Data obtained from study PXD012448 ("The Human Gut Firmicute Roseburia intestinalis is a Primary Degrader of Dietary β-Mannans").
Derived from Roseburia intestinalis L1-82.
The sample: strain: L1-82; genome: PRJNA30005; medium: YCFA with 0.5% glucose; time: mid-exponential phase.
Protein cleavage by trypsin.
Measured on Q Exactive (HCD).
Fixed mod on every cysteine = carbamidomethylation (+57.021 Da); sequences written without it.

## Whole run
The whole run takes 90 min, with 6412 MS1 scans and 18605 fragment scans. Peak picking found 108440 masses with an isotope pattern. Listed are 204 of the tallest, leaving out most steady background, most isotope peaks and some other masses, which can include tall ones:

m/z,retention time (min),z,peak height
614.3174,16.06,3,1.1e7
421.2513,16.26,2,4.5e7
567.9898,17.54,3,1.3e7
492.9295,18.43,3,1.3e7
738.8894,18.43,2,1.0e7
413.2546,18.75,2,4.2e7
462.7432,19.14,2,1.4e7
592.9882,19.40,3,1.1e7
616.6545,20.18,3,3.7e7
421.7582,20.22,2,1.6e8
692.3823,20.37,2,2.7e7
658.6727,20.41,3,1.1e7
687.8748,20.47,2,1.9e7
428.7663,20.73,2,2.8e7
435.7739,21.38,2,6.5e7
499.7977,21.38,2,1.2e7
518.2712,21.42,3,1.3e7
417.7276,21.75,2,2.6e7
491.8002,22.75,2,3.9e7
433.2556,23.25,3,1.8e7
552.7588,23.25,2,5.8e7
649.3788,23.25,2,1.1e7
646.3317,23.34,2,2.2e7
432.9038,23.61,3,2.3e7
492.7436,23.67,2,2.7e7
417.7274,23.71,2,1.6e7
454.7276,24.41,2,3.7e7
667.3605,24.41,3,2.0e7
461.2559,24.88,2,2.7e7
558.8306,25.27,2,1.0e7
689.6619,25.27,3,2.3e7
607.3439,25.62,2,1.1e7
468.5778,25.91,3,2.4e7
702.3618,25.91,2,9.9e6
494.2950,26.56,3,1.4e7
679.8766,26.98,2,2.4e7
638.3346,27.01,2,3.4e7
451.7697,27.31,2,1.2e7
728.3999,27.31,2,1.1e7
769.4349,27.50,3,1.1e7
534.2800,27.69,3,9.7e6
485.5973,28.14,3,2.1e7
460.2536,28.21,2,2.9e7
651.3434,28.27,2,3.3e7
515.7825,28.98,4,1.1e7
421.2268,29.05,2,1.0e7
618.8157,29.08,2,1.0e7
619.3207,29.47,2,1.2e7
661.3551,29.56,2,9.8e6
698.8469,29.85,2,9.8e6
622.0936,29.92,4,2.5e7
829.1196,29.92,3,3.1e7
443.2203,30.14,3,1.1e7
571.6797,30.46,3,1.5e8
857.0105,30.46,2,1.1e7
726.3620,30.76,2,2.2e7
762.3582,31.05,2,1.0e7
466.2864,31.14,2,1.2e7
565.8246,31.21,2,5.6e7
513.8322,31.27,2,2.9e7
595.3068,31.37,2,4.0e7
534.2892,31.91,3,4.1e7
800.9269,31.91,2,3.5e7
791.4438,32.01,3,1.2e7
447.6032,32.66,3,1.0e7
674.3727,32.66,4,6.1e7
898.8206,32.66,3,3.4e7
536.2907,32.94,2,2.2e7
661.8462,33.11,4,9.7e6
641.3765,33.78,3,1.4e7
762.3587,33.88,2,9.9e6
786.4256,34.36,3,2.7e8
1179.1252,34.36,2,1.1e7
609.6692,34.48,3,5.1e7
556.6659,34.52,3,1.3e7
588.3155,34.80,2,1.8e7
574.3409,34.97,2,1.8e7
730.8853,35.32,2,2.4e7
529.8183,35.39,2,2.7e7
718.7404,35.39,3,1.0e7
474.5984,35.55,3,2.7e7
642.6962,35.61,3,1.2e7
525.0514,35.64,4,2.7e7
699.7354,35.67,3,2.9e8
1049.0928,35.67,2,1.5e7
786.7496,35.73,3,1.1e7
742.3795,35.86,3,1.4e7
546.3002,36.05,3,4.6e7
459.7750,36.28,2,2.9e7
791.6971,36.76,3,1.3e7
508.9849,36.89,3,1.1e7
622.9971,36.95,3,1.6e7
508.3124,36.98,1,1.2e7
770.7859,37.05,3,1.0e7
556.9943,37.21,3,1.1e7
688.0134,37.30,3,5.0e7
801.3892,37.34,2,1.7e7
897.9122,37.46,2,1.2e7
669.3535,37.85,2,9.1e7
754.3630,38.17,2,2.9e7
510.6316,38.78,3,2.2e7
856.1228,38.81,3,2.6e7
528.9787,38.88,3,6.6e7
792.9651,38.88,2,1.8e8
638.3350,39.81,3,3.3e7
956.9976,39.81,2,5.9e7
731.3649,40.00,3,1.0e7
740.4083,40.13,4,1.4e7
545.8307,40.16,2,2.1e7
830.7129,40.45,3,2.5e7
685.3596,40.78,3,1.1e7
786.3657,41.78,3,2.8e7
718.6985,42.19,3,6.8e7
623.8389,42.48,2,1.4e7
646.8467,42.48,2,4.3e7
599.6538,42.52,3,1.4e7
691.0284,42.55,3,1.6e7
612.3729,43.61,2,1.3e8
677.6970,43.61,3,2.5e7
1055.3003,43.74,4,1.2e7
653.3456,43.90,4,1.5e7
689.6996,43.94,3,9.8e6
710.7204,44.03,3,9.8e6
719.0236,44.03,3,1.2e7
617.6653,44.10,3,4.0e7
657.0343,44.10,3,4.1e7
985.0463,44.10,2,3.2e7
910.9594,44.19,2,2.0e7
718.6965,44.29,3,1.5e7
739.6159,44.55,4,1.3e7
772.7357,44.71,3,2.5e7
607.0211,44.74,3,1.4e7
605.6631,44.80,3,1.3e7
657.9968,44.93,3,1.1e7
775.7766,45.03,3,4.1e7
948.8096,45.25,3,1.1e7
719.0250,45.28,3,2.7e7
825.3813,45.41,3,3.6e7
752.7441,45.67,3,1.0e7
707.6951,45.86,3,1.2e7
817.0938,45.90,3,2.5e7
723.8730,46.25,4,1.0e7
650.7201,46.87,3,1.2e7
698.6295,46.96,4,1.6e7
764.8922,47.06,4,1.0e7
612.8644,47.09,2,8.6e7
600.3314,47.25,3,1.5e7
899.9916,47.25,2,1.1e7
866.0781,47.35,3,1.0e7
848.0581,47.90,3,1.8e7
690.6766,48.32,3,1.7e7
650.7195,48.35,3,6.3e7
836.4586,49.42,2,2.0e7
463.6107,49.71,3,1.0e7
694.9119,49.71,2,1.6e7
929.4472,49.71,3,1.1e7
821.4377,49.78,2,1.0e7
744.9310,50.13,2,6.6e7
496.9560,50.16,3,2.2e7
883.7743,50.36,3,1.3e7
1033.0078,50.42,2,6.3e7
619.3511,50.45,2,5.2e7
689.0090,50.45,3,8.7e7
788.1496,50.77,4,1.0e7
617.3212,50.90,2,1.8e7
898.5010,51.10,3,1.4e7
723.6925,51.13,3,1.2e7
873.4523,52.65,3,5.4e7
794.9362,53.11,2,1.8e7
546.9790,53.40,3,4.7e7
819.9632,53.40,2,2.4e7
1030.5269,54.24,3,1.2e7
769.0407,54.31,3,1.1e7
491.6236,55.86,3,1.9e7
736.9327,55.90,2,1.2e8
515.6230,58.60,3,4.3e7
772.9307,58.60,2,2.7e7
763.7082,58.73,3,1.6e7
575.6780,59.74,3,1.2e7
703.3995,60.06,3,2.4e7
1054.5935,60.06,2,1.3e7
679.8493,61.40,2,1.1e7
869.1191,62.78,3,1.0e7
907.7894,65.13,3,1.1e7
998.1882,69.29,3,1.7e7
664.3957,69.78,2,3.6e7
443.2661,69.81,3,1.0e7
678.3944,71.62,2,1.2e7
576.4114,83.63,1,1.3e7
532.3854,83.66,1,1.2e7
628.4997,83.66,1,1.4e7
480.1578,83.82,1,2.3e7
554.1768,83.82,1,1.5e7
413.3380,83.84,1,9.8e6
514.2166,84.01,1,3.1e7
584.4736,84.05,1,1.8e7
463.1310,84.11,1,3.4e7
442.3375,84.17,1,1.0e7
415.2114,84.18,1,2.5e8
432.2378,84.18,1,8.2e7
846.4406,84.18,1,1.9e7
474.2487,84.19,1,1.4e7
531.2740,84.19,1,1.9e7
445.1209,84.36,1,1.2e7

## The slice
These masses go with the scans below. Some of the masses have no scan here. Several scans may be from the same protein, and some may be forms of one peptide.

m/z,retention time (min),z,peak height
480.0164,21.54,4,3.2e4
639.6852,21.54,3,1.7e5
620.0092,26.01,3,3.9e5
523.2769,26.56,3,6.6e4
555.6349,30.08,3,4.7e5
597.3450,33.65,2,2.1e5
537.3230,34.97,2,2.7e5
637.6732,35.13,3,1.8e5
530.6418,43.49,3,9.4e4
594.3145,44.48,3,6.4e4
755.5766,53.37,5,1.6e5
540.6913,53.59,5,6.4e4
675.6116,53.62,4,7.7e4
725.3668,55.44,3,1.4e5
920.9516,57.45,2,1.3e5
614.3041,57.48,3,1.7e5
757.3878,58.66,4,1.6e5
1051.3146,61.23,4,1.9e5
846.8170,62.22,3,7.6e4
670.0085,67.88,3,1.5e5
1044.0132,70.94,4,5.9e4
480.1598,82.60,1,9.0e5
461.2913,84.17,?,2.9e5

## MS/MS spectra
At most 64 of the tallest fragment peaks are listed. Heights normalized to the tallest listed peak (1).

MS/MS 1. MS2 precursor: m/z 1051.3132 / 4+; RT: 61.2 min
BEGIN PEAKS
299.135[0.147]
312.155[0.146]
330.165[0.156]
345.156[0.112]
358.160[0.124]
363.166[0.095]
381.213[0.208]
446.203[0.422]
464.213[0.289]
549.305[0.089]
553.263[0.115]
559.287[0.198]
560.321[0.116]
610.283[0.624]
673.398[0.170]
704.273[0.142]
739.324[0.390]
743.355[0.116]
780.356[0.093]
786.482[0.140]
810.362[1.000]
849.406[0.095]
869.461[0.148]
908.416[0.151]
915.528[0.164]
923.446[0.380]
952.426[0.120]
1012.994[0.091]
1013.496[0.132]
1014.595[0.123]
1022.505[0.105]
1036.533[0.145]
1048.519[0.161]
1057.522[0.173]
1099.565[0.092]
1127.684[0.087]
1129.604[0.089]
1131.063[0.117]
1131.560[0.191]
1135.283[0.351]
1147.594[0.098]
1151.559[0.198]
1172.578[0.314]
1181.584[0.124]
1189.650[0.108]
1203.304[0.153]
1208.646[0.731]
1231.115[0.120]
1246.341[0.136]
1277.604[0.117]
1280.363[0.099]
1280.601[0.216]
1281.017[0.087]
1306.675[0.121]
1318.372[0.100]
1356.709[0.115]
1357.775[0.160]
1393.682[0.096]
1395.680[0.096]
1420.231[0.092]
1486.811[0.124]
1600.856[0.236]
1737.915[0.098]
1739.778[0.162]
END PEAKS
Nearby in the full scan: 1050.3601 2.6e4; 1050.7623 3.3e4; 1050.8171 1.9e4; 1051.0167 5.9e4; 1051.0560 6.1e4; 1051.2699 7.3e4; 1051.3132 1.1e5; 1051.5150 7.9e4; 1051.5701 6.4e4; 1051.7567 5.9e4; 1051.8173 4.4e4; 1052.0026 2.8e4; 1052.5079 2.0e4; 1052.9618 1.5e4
Peak labels:
560.321 → y5+
673.398 → y6+ +L
786.482 → y7+ +I
915.528 → y8+ +E
1014.595 → y9+ +V
1127.684 → y10+ +L
1357.775 → y12+ +TE
1486.811 → y13+ +E
1600.856 → y14+ +N
1737.915 → y15+ +H
869.461 → y15++
1147.594 → y23++
1420.231 → y28++
1135.283 → y33+++
1189.650 → y34+++ +Y
1208.646 → y35+++ +G
1246.341 → y36+++ +I
363.166 → b3+ +FTN
464.213 → b4+ +T
345.156 → b3-H2O+
446.203 → b4-H2O+
559.287 → b5-H2O+
780.356 → b7-NH3+
Best candidate: FTNTIGYPVVLRPAYTLGGSGGGIAHNETELVEILTNGLR isolated at M+2 (highly likely)

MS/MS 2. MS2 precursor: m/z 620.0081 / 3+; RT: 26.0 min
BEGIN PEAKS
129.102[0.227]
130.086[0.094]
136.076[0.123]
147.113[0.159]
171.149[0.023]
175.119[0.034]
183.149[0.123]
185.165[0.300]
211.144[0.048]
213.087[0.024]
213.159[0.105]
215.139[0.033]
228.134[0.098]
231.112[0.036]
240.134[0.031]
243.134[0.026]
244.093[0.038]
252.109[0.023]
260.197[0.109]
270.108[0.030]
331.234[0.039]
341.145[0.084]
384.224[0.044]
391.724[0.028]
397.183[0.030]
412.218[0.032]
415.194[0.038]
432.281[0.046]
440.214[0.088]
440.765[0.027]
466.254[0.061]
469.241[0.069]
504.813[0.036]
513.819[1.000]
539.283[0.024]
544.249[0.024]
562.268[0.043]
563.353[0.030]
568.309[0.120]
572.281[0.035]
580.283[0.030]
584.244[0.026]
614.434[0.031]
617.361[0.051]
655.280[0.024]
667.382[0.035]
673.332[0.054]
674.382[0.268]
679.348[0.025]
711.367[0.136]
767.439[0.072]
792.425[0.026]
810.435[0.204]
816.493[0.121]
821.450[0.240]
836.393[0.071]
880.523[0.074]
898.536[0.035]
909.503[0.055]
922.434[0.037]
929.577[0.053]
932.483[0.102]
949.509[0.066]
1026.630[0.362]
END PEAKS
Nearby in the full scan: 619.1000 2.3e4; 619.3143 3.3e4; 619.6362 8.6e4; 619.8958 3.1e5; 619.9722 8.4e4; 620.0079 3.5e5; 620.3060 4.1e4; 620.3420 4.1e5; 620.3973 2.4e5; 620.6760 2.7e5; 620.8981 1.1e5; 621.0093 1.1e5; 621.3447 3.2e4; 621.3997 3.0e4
Peak labels:
147.113 → y1+ +K
260.197 → y2+ +I
331.234 → y3+ +A
432.281 → y4+ +T
617.361 → y6+ +GQ
674.382 → y7+ +G
821.450 → y8+ +F
949.509 → y9+ +Q
243.134 → b2+ +LE
711.367 → b7+
810.435 → b8+ +V
909.503 → b9+ +V
129.102 → y1-H2O+
130.086 → y1-NH3+
932.483 → y9-NH3+
466.254 → y9-H2O++
792.425 → b8-H2O+
215.139 → a2+
228.134 → int GAV
244.093 → int DGA
270.108 → int PDG
341.145 → int PDGA
440.214 → int PDGAV
539.283 → int PDGAVV
Best candidate: LEKPDGAVVQFGGQTAIK (almost certain)

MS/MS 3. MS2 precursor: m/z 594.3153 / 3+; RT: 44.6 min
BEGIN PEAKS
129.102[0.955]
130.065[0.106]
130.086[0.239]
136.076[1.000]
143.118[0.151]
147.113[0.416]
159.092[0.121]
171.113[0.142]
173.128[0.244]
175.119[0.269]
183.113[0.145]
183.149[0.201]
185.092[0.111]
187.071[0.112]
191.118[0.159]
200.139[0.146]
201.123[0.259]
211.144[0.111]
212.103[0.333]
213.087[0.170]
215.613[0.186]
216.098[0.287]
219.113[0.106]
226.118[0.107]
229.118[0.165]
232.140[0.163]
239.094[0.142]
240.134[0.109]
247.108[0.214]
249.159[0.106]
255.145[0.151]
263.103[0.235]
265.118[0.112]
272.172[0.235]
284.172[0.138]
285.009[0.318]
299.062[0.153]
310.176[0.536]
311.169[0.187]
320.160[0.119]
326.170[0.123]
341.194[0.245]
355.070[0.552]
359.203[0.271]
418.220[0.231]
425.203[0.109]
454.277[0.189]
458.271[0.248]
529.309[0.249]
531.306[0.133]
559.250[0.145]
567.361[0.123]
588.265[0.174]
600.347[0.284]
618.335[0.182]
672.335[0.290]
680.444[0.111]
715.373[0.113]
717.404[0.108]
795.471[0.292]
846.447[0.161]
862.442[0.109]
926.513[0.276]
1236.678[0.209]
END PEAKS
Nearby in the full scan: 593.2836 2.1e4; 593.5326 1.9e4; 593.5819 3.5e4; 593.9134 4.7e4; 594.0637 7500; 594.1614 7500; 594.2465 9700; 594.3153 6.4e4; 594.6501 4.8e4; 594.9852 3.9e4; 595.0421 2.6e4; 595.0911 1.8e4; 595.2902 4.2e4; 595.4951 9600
Peak labels:
147.113 → y1+ +K
284.172 → y2+ +H
341.194 → y3+ +G
454.277 → y4+ +L
567.361 → y5+ +I
680.444 → y6+ +L
795.471 → y7+ +D
926.513 → y8+ +M
1236.678 → y11+ +PNV
201.123 → b2+ +IS
129.102 → y1-H2O+
130.086 → y1-NH3+
183.113 → b2-H2O+
311.169 → b3-H2O+
173.128 → a2+
Best candidate: ISQESPNVMDLILGHK (almost certain)

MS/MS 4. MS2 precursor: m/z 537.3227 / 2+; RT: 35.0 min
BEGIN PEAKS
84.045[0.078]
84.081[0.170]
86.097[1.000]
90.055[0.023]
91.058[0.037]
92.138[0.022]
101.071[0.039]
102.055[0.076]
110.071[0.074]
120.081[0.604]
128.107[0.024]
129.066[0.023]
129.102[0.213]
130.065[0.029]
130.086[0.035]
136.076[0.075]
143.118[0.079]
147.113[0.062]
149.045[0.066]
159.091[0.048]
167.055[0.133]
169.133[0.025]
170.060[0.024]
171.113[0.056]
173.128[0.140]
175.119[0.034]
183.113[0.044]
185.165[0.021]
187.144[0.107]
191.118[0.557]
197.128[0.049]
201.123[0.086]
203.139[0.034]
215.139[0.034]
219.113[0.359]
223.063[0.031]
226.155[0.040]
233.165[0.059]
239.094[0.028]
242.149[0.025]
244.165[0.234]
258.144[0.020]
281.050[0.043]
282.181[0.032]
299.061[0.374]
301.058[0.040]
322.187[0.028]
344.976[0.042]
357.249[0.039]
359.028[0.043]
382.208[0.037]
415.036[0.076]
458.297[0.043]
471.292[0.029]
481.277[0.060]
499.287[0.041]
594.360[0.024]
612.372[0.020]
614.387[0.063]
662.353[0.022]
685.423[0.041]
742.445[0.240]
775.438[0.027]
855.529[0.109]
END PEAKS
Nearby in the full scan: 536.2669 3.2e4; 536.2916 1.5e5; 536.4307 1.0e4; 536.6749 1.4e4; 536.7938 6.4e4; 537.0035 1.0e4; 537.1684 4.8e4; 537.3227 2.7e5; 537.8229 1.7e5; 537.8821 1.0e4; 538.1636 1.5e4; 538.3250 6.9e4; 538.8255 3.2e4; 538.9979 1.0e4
Peak labels:
147.113 → y1+ +K
244.165 → y2+ +P
357.249 → y3+ +L
458.297 → y4+ +T
614.387 → y6+ +GV
685.423 → y7+ +A
742.445 → y8+ +G
855.529 → y9+ +L
219.113 → b2+ +AF
129.102 → y1-H2O+
130.086 → y1-NH3+
226.155 → y2-H2O+
191.118 → a2+
101.071 → int GA-CO
129.066 → int GA
143.118 → int LG-CO
171.113 → int LG
173.128 → int VT-CO
183.113 → int VT-H2O
187.144 → int TL-CO
197.128 → int TL-H2O
201.123 → int VT
215.139 → int TL
242.149 → int LGA
258.144 → int GVT
84.081 → imm(K-NH3)
86.097 → imm(L/I)
120.081 → imm(F)
Best candidate: AFLGAGVTLPK (almost certain)

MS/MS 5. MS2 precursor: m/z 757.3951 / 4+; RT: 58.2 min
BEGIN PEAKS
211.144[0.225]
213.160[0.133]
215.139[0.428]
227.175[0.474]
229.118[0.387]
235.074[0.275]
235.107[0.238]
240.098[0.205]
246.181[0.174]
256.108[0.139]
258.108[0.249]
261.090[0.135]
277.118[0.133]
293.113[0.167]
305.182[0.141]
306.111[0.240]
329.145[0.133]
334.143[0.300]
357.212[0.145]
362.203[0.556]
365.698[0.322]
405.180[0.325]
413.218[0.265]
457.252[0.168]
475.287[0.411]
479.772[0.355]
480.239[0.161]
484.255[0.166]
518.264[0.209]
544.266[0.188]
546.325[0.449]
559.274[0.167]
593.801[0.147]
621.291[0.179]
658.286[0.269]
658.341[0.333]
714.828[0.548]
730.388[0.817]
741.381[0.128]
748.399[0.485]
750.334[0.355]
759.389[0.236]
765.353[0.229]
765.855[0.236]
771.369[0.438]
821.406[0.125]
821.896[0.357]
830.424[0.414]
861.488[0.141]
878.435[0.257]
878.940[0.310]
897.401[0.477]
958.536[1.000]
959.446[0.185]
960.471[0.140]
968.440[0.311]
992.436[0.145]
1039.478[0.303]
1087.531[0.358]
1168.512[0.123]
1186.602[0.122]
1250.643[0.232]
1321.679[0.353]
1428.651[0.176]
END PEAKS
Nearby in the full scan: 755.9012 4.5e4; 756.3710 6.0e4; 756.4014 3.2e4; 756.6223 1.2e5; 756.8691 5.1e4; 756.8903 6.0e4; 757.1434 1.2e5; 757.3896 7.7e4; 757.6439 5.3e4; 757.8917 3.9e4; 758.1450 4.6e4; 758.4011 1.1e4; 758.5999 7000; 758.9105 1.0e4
Peak labels: no ion series assigned
Best candidate: no peptide assigned

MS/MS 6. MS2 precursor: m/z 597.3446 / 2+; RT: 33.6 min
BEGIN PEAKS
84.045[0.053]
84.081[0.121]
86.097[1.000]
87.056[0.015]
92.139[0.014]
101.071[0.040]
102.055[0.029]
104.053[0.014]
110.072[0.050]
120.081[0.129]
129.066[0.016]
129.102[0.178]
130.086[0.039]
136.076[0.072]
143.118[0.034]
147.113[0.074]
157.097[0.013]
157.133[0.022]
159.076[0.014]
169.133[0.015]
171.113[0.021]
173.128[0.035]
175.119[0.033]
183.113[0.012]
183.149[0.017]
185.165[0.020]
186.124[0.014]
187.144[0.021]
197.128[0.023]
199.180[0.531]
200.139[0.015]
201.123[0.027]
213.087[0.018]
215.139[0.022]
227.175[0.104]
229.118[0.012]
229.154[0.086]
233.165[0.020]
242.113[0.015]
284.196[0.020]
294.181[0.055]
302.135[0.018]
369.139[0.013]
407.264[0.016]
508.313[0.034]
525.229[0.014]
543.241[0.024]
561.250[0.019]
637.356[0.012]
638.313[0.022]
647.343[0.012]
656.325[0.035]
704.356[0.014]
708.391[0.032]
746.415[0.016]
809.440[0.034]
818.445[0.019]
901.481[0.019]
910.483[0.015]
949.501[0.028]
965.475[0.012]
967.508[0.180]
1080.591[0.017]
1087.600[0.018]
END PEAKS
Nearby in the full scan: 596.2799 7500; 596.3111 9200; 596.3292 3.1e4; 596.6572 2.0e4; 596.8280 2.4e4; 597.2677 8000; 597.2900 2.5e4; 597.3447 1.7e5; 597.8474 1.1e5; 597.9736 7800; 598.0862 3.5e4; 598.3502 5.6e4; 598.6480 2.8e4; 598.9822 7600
Peak labels:
147.113 → y1+ +K
294.181 → y2+ +F
407.264 → y3+ +I
508.313 → y4+ +T
637.356 → y5+ +E
708.391 → y6+ +A
809.440 → y7+ +T
910.483 → y8+ +T
967.508 → y9+ +G
1080.591 → y10+ +I
227.175 → b2+ +LI
284.196 → b3+ +G
129.102 → y1-H2O+
130.086 → y1-NH3+
949.501 → y9-H2O+
199.180 → a2+
143.118 → int IG-CO
159.076 → int GT
171.113 → int IG
187.144 → int TI-CO
197.128 → int TI-H2O
215.139 → int TI
302.135 → int TAE
84.045 → imm(E-H2O)
84.081 → imm(K-NH3)
86.097 → imm(L/I)
102.055 → imm(E)
120.081 → imm(F)
Best candidate: LIGTTAETIFK (almost certain)

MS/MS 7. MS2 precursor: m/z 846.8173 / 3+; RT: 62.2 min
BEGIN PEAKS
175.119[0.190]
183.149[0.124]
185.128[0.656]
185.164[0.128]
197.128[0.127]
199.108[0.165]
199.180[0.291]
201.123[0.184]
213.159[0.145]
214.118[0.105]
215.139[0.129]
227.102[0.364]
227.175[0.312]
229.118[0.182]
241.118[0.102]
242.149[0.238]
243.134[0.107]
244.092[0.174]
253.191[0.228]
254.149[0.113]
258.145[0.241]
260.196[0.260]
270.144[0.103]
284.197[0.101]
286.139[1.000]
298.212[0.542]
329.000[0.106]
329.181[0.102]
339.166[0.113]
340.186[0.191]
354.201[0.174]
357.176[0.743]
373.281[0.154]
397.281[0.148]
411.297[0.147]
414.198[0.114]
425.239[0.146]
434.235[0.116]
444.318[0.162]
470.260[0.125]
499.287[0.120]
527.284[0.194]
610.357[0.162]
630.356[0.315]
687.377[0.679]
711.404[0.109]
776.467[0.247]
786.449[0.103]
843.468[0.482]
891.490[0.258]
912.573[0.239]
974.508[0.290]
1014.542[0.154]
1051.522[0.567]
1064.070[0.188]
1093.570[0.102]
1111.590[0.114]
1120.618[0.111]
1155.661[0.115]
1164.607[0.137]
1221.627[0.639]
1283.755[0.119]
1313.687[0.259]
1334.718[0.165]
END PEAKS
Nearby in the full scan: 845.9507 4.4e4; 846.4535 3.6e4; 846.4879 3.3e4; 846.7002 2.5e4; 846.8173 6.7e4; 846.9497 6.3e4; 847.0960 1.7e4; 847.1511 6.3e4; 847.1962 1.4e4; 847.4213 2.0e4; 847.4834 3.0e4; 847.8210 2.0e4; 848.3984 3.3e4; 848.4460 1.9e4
Peak labels:
260.196 → y2+ +LK
373.281 → y3+ +L
912.573 → y8+
1155.661 → y10+ +NE
1283.755 → y11+ +K
1014.542 → y17++
1064.070 → y18++ +V
1120.618 → y19++ +L
185.128 → b2+ +LA
298.212 → b3+ +I
411.297 → b4+ +L
Best candidate: LAILVEMENQLKNEPLTVELLK isolated at M+1 (highly likely)

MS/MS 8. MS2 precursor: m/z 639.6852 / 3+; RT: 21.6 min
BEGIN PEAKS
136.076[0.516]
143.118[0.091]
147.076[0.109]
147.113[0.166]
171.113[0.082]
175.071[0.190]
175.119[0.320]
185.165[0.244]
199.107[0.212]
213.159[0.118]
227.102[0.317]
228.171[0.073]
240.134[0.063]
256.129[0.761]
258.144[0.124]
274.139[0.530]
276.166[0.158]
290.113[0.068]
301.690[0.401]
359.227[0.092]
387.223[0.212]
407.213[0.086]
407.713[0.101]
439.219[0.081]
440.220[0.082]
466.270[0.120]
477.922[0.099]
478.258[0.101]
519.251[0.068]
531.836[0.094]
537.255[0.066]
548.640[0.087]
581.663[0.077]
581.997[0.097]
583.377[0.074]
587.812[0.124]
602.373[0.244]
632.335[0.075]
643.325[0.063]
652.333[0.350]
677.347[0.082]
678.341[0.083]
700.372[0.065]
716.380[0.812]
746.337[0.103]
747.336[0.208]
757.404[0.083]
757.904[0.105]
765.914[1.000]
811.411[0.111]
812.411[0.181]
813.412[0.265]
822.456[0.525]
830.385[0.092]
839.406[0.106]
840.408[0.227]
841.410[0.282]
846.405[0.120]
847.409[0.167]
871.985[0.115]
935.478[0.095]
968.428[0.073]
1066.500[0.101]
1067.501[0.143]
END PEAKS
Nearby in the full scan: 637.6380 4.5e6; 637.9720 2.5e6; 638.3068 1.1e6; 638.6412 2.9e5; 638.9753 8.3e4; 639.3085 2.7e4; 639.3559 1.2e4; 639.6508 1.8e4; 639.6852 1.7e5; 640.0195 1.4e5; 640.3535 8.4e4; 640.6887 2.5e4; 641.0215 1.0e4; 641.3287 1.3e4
Peak labels:
175.119 → y1+ +R
602.373 → y5+
301.690 → y5++
466.270 → y8++ +TLD
587.812 → y10++ +NE
652.333 → y11++ +E
716.380 → y12++ +K
765.914 → y13++ +V
822.456 → y14++ +I
548.640 → y14+++
581.663 → y15+++ +V
175.071 → b2+ +SS
274.139 → b3+ +V
387.223 → b4+ +I
700.372 → y6-NH3+
643.325 → y11-H2O++
757.404 → y13-NH3++
256.129 → b3-H2O+
147.076 → a2+
359.227 → a4+
185.165 → int VI-CO
213.159 → int VI
228.171 → int VK
240.134 → int KE-H2O
258.144 → int KE
581.997 → y15+++ M+1
757.904 → y13-NH3++ M+1
Best candidate: SSVIVKENETLDSALRR (almost certain)

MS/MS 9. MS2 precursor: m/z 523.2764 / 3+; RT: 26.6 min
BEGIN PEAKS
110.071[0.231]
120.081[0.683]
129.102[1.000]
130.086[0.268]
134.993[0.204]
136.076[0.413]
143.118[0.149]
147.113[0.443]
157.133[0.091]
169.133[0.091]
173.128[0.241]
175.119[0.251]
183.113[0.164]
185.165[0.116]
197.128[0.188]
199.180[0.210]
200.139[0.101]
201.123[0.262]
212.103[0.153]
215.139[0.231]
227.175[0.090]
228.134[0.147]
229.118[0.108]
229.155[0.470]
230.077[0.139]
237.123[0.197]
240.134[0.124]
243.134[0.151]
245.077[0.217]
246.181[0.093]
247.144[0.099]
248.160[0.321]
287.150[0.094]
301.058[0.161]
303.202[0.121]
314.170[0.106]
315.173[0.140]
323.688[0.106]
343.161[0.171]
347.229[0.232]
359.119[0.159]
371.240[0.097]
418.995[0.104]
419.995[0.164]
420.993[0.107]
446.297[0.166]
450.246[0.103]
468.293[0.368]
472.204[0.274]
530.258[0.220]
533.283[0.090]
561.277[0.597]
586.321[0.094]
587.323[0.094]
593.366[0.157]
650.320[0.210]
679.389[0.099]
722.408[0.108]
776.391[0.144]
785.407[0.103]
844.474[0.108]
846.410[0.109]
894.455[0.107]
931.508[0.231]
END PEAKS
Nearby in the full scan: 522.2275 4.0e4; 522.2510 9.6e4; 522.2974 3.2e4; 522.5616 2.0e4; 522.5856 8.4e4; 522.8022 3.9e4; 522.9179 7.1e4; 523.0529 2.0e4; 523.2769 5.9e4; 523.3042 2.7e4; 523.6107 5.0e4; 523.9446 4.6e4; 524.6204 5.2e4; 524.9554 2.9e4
Peak labels:
147.113 → y1+ +K
248.160 → y2+ +T
347.229 → y3+ +V
446.297 → y4+ +V
593.366 → y5+ +F
722.408 → y6+ +E
894.455 → y8+ +GD
561.277 → b4+
846.410 → b7+ +LGD
129.102 → y1-H2O+
130.086 → y1-NH3+
215.139 → y4-NH3++
287.150 → b2-NH3+
533.283 → a4+
120.081 → imm(F)
Best candidate: FREQLGDEFVVTK (almost certain)
Likely interfering peptide: INDEIMAQAM[Oxidation]EGVK, charge 3, m/z 522.25; its peaks: b2+ 228.134, y2+ 246.181, y3+ 303.202, b3+ 343.161, b4+ 472.204, y6+ 650.320

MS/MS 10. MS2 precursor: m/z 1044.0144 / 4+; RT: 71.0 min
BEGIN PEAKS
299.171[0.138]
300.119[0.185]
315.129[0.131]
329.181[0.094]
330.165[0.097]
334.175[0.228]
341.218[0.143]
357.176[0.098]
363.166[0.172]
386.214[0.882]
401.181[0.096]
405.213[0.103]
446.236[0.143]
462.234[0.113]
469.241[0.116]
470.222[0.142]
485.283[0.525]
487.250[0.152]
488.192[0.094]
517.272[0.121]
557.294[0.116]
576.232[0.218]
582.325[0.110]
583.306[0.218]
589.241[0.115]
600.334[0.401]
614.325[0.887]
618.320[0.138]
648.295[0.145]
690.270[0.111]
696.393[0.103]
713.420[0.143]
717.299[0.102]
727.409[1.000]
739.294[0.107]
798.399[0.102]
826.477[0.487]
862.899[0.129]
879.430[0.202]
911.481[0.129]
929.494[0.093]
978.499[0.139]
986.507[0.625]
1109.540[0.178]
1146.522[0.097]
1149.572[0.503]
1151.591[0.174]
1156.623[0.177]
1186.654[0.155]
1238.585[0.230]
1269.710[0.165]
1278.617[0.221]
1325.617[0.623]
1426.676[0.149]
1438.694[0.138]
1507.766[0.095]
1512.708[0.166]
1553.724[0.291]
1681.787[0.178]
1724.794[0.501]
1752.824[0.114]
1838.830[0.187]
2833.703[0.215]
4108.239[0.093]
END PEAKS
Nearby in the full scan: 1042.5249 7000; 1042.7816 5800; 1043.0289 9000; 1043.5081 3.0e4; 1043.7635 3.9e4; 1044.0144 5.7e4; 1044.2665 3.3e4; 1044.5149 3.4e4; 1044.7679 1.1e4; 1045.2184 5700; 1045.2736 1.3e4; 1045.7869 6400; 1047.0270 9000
Peak labels:
386.214 → y3+ +NPR
485.283 → y4+ +V
614.325 → y5+ +E
727.409 → y6+ +I
826.477 → y7+ +V
986.507 → y8+ +C
1149.572 → y9+ +Y
1278.617 → y10+ +E
1512.708 → y12+ +SF
1724.794 → y14+ +PD
862.899 → y14++
1838.830 → y15+ +N
487.250 → b5+
600.334 → b6+ +I
713.420 → b7+ +I
929.494 → b9+ +SE
1156.623 → b11+ +LN
1269.710 → b12+ +I
469.241 → b5-H2O+
470.222 → b5-NH3+
582.325 → b6-H2O+
583.306 → b6-NH3+
696.393 → b7-NH3+
911.481 → b9-H2O+
299.171 → int ALN
300.119 → int PDS
329.181 → int NIT
330.165 → int ISE
341.218 → int LNI
357.176 → int ELN
363.166 → int QYA
462.234 → int VQYA
576.232 → int PDSFE
739.294 → int PDSFEY
Best candidate: TSALNIISELNITGGCNVQYALNPDSFEYCVIEVNPR isolated at M+2 (more likely than not); or TSALNIISELNITGGCN[Deamidated]VQYALNPDSFEYCVIEVNPR isolated at M+1 (less likely)
Either deamidation, or the instrument picked a heavier isotope.

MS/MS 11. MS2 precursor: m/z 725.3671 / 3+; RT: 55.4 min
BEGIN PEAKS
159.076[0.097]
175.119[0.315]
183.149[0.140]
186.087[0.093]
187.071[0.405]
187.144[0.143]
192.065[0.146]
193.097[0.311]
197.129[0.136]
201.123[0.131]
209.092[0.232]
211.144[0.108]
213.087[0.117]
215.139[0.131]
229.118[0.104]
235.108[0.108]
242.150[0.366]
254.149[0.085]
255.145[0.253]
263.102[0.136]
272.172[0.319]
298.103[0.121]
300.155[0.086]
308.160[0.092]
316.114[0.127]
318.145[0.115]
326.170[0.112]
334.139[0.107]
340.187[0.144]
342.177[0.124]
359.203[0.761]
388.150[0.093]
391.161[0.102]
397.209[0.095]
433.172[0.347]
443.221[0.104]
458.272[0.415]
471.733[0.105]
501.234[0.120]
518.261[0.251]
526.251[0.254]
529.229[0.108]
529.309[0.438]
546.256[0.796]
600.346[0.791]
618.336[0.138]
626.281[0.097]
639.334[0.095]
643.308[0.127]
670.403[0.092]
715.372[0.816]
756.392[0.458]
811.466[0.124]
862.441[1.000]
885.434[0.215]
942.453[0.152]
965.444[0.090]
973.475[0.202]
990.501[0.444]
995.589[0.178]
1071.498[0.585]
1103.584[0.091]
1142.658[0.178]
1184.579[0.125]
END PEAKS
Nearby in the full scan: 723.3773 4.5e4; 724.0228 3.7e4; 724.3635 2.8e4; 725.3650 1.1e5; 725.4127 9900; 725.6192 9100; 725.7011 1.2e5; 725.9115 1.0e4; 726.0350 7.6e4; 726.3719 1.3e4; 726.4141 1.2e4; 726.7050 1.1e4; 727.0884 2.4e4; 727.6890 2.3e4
Peak labels: no ion series assigned
Best candidate: not identified

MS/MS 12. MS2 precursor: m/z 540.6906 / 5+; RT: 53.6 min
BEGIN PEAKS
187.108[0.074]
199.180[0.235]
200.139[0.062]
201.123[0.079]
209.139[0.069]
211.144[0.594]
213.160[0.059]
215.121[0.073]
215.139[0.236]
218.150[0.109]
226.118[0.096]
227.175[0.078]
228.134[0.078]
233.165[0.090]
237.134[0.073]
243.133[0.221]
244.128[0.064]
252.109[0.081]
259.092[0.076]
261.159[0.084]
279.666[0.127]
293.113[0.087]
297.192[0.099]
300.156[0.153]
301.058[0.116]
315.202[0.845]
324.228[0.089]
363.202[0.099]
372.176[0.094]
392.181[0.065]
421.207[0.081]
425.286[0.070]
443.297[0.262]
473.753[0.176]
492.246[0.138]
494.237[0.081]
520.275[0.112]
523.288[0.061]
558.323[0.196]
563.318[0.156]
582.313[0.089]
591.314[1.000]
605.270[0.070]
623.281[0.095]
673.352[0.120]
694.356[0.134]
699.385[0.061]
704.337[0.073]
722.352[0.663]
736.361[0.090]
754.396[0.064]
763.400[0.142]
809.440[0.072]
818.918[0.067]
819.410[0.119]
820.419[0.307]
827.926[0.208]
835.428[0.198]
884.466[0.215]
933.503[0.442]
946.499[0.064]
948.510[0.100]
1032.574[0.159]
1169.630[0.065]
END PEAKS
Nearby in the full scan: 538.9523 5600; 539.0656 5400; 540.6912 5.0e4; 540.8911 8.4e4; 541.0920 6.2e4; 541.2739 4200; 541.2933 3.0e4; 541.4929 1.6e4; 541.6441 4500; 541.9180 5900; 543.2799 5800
Peak labels:
218.150 → y2+ +AK
315.202 → y3+ +P
443.297 → y4+ +K
558.323 → y5+ +D
279.666 → y5++
673.352 → y6+ +D
820.419 → y7+ +F
933.503 → y8+ +L
1032.574 → y9+ +V
1169.630 → y10+ +H
763.400 → y13++ +EIN
827.926 → y14++ +E
884.466 → y15++ +I
421.207 → b3+ +KYE
520.275 → b4+ +V
591.314 → b5+ +A
722.352 → b6+ +M
819.410 → b7+ +P
523.288 → b9++ +II
200.139 → y2-H2O+
201.123 → y2-NH3+
297.192 → y3-H2O+
425.286 → y4-H2O+
754.396 → y13-H2O++
818.918 → y14-H2O++
704.337 → b6-H2O+
563.318 → a5+
694.356 → a6+
199.180 → int II-CO
209.139 → int HV-CO
211.144 → int PI
213.160 → int VL
215.139 → int IE-CO
227.175 → int II
228.134 → int IN
233.165 → int LF-CO
237.134 → int HV
243.133 → int IE
244.128 → int DK
252.109 → int NH
259.092 → int EE
261.159 → int LF
293.113 → int YE
300.156 → int EVA
324.228 → int PII
372.176 → int IEE
392.181 → int YEV
494.237 → int EINH
582.313 → int PIIEE
Best candidate: KYEVAMPIIEEINHVLFDDKPAK (almost certain)

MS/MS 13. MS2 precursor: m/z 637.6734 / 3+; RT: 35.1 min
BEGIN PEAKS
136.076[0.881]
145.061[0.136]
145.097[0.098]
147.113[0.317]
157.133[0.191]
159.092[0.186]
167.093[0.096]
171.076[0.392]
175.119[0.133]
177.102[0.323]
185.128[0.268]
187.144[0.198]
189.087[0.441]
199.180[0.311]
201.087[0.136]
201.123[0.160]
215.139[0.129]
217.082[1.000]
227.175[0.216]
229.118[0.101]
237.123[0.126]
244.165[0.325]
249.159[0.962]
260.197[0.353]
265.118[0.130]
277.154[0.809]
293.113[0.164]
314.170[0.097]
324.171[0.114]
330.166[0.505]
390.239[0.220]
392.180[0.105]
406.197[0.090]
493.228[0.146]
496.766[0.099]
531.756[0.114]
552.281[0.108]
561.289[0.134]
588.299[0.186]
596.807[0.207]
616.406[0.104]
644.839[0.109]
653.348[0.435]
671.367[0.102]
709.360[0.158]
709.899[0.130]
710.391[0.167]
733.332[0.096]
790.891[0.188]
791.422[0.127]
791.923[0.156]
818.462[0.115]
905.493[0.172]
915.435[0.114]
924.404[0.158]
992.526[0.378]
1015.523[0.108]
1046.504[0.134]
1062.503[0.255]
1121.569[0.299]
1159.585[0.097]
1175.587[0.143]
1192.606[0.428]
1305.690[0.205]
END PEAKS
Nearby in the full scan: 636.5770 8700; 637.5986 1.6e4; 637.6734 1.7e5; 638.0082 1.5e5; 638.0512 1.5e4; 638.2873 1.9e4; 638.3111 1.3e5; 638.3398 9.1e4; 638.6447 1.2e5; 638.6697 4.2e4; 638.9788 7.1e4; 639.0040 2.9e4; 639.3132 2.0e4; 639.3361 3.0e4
Peak labels:
147.113 → y1+ +K
260.197 → y2+ +I
616.406 → y5+ +KVE
818.462 → y7+ +SD
905.493 → y8+ +S
992.526 → y9+ +S
496.766 → y9++
1121.569 → y10+ +E
561.289 → y10++
1192.606 → y11+ +A
596.807 → y11++
1305.690 → y12+ +L
653.348 → y12++
791.422 → y14++ +YI
217.082 → b2+ +TD
330.166 → b3+ +I
493.228 → b4+ +Y
552.281 → y10-H2O++
1175.587 → y11-NH3+
644.839 → y12-NH3++
588.299 → b5-H2O+
189.087 → a2+
157.133 → int LA-CO
185.128 → int LA
199.180 → int IL-CO
201.087 → int AE
201.123 → int DI-CO
227.175 → int IL
229.118 → int DI
249.159 → int IY-CO
277.154 → int IY
314.170 → int LAE
390.239 → int IYI
392.180 → int DIY
136.076 → imm(Y)
791.923 → y14++ M+1
Best candidate: TDIYILAESSSDKVEIK (almost certain)

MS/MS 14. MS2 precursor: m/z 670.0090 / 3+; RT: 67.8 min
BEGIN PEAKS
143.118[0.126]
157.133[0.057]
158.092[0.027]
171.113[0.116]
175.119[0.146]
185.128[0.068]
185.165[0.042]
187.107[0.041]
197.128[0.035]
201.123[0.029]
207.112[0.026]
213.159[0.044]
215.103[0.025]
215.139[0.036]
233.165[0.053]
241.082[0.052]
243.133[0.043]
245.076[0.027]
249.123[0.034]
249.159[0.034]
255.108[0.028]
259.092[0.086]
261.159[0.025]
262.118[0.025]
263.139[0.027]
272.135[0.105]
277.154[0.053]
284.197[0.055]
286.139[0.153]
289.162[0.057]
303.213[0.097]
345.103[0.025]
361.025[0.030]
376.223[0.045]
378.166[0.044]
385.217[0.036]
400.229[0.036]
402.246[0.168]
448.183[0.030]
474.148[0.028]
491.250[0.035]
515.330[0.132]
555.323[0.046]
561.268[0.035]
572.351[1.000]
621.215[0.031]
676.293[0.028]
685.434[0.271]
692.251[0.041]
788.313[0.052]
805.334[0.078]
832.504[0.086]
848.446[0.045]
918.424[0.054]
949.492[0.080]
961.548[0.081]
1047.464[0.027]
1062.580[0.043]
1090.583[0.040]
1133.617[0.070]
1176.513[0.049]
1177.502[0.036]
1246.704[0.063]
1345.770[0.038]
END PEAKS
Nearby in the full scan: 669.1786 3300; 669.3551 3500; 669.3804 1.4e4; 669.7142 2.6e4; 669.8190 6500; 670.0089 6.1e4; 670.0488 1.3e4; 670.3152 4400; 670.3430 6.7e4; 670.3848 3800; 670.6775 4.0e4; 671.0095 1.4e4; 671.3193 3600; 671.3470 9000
Peak labels:
175.119 → y1+ +R
289.162 → y2+ +N
402.246 → y3+ +I
515.330 → y4+ +I
572.351 → y5+ +G
685.434 → y6+ +I
832.504 → y7+ +F
961.548 → y8+ +E
1090.583 → y9+ +E
185.128 → b2+ +IA
561.268 → b5+ +FND
676.293 → b6+ +D
805.334 → b7+ +E
918.424 → b8+ +I
1047.464 → b9+ +E
1176.513 → b10+ +E
158.092 → y1-NH3+
272.135 → y2-NH3+
385.217 → y3-NH3+
555.323 → y5-NH3+
788.313 → b7-NH3+
157.133 → a2+
143.118 → int IG-CO
171.113 → int IG
215.139 → int EI-CO
233.165 → int FI-CO
241.082 → int EE-H2O
243.133 → int EI
245.076 → int DE
259.092 → int EE
261.159 → int FI
262.118 → int FN
284.197 → int IGI
345.103 → int NDD
448.183 → int AFND
474.148 → int NDDE
Best candidate: IAFNDDEIEEFIGIINR (almost certain)

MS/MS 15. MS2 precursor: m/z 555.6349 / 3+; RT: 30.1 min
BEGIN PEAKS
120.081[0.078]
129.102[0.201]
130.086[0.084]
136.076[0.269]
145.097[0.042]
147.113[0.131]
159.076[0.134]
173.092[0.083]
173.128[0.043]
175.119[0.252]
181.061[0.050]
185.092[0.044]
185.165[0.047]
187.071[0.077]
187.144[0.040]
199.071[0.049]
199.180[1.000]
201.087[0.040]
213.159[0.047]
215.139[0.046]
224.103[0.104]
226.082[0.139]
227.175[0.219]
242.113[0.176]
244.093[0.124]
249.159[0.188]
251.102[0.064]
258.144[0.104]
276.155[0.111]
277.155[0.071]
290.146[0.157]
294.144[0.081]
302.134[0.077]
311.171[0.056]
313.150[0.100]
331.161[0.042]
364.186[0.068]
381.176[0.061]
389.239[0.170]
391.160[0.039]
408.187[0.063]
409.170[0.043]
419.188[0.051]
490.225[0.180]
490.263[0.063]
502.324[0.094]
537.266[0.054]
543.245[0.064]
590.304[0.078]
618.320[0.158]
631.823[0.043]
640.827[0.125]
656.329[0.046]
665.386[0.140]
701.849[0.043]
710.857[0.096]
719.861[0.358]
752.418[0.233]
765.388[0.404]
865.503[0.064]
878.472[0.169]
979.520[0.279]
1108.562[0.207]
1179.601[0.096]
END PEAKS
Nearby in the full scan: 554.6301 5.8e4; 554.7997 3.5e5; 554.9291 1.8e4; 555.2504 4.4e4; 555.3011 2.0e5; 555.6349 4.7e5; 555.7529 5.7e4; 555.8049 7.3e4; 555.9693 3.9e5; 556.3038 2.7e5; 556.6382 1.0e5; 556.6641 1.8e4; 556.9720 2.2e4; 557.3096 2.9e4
Against scan 6, the neutral mass is about 471.21 Da heavier. Shared peaks include scan 6's b2+. Shifted by that mass: that scan's y1+ to 618.320 (y5+ here), y2+ to 765.388 (y6+ here), y3+ to 878.472 (y7+ here), y4+ to 979.520 (y8+ here), y5+ to 1108.562 (y9+ here).
Peak labels:
175.119 → y1+ +R
290.146 → y2+ +D
419.188 → y3+ +E
490.225 → y4+ +A
618.320 → y5+ +K
765.388 → y6+ +F
878.472 → y7+ +I
979.520 → y8+ +T
490.263 → y8++
1108.562 → y9+ +E
1179.601 → y10+ +A
590.304 → y10++
640.827 → y11++ +T
719.861 → y13++ +GT
227.175 → b2+ +LI
631.823 → y11-H2O++
710.857 → y13-H2O++
199.180 → a2+
145.097 → int TA-CO
159.076 → int GT
173.092 → int TA
187.144 → int TI-CO
201.087 → int AE
215.139 → int TI
302.134 → int TAE
331.161 → int GTTA
120.081 → imm(F)
Best candidate: LIGTTAETIFKAEDR (almost certain)
Likely interfering peptide: ENLSYILEK, charge 2, m/z 554.80; its peaks: y1+ 147.113, b2+ 244.093, y2+ 276.155, y3+ 389.239, y4+ 502.324, y5+ 665.386, y6+ 752.418, y7+ 865.503

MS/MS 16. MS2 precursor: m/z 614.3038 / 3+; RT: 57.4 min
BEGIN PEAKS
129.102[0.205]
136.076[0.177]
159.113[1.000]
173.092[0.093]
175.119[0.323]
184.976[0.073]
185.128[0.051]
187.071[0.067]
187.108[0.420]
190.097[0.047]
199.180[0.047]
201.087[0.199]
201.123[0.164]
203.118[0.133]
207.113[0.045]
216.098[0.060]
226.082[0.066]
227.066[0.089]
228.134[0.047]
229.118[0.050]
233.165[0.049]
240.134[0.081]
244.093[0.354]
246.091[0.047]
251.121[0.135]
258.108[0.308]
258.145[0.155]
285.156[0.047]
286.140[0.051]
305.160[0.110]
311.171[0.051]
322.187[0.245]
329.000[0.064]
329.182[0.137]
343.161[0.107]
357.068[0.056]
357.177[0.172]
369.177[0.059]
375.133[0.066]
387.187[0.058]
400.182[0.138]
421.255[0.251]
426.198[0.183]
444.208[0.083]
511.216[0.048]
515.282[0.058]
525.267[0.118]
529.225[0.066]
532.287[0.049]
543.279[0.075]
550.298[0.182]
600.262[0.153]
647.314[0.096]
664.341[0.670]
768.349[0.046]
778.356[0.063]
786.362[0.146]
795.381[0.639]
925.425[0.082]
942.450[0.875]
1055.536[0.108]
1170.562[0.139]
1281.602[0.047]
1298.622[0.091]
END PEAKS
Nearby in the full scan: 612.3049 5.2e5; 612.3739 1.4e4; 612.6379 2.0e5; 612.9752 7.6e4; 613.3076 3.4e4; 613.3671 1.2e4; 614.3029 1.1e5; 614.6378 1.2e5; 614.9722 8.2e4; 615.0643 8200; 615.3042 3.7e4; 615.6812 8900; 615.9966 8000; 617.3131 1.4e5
Peak labels:
175.119 → y1+ +R
322.187 → y2+ +F
421.255 → y3+ +V
550.298 → y4+ +E
664.341 → y5+ +N
795.381 → y6+ +M
942.450 → y7+ +F
1055.536 → y8+ +I
1170.562 → y9+ +D
1298.622 → y10+ +Q
187.108 → b2+ +SV
258.145 → b3+ +A
387.187 → b4+ +E
444.208 → b5+ +G
543.279 → b6+ +V
786.362 → b8+ +QD
305.160 → y2-NH3+
532.287 → y4-H2O+
647.314 → y5-NH3+
778.356 → y6-NH3+
925.425 → y7-NH3+
1281.602 → y10-NH3+
240.134 → b3-H2O+
369.177 → b4-H2O+
426.198 → b5-H2O+
525.267 → b6-H2O+
768.349 → b8-H2O+
159.113 → a2+
515.282 → a6+
173.092 → int AE-CO
187.071 → int EG
201.087 → int AE
201.123 → int DI-CO
216.098 → int QD-CO
228.134 → int VQ
229.118 → int DI
244.093 → int QD
246.091 → int MN
258.108 → int AEG
285.156 → int GVQ
286.140 → int EGV
343.161 → int VQD
357.177 → int QDI
375.133 → int MNE
400.182 → int GVQD
Best candidate: SVAEGVQDIFMNEVFR (almost certain)

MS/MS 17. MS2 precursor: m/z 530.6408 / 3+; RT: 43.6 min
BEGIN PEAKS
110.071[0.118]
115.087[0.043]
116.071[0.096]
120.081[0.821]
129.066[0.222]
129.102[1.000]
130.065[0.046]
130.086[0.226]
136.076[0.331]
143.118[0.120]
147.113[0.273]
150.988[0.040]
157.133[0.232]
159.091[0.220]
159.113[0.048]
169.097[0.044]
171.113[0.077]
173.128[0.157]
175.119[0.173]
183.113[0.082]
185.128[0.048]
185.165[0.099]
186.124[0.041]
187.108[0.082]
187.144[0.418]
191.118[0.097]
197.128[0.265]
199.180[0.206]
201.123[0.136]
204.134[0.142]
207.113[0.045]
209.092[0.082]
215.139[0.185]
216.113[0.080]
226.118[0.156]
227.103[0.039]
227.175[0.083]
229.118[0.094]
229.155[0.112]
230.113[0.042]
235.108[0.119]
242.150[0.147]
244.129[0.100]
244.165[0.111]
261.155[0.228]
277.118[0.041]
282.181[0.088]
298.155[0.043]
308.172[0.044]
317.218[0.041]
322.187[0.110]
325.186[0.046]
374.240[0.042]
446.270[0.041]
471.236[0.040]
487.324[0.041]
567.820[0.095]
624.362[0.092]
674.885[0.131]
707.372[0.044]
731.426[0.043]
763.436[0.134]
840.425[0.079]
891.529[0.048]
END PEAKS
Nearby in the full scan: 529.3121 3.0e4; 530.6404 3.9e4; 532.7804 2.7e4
Peak labels:
147.113 → y1+ +K
261.155 → y2+ +N
374.240 → y3+ +L
487.324 → y4+ +L
244.165 → y4++
763.436 → y6+ +FE
891.529 → y7+ +K
446.270 → y7++
567.820 → y9++ +GW
624.362 → y10++ +L
674.885 → y11++ +T
731.426 → y12++ +I
129.066 → b2+ +GA
242.150 → b3+ +I
129.102 → y1-H2O+
130.086 → y1-NH3+
244.129 → y2-NH3+
325.186 → b4-H2O+
120.081 → imm(F)
159.091 → imm(W)
Best candidate: GAITLGWKFELLNK (almost certain)

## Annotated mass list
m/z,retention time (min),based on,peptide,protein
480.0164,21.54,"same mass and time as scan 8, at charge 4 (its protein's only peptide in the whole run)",SSVIVKENETLDSALRR,rpsU (rests on one peptide)
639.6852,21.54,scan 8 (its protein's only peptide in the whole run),SSVIVKENETLDSALRR,rpsU (rests on one peptide)
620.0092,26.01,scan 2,LEKPDGAVVQFGGQTAIK,carB
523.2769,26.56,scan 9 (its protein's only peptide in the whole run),FREQLGDEFVVTK,mraZ (rests on one peptide)
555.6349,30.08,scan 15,LIGTTAETIFKAEDR,carB
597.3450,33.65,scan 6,LIGTTAETIFK,carB
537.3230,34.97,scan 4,AFLGAGVTLPK,carB
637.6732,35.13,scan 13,TDIYILAESSSDKVEIK,Uncharacterized protein (C7G548)
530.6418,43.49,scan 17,GAITLGWKFELLNK,Uncharacterized protein (C7G548)
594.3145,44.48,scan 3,ISQESPNVMDLILGHK,carB
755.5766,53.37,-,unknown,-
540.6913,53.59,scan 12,KYEVAMPIIEEINHVLFDDKPAK,gpsA
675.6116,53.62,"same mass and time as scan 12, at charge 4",KYEVAMPIIEEINHVLFDDKPAK,gpsA
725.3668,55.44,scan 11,unknown,-
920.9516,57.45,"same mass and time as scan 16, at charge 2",SVAEGVQDIFMNEVFR,gpsA
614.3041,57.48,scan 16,SVAEGVQDIFMNEVFR,gpsA
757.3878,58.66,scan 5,unknown,-
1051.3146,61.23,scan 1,FTNTIGYPVVLRPAYTLGGSGGGIAHNETELVEILTNGLR isolated at M+2,carB
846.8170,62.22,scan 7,LAILVEMENQLKNEPLTVELLK isolated at M+1,carB
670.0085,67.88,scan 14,IAFNDDEIEEFIGIINR,carB
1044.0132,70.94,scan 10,TSALNIISELNITGGCNVQYALNPDSFEYCVIEVNPR isolated at M+2 (uncertain),carB
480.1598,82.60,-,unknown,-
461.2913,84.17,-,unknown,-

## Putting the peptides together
- Scans 1, 2, 3, 4, 6, 7, 10, 14 and 15: 9 peptides of Carbamoyl phosphate synthase large chain (carB, C7G587). These scans cover residues 115-129, 158-197, 266-302, 462-483, 625-642, 720-736, 925-935 and 988-1003 of its 1068 residues.
- Scans 12 and 16: 2 peptides of Glycerol-3-phosphate dehydrogenase [NAD(P)+] (gpsA, A0AAQ2UEH7). These scans cover residues 157-172 and 293-315 of its 337 residues.
- Scans 13 and 17: 2 peptides of Uncharacterized protein (RIL182_00655, C7G548). These scans cover residues 45-61 and 121-134 of its 293 residues.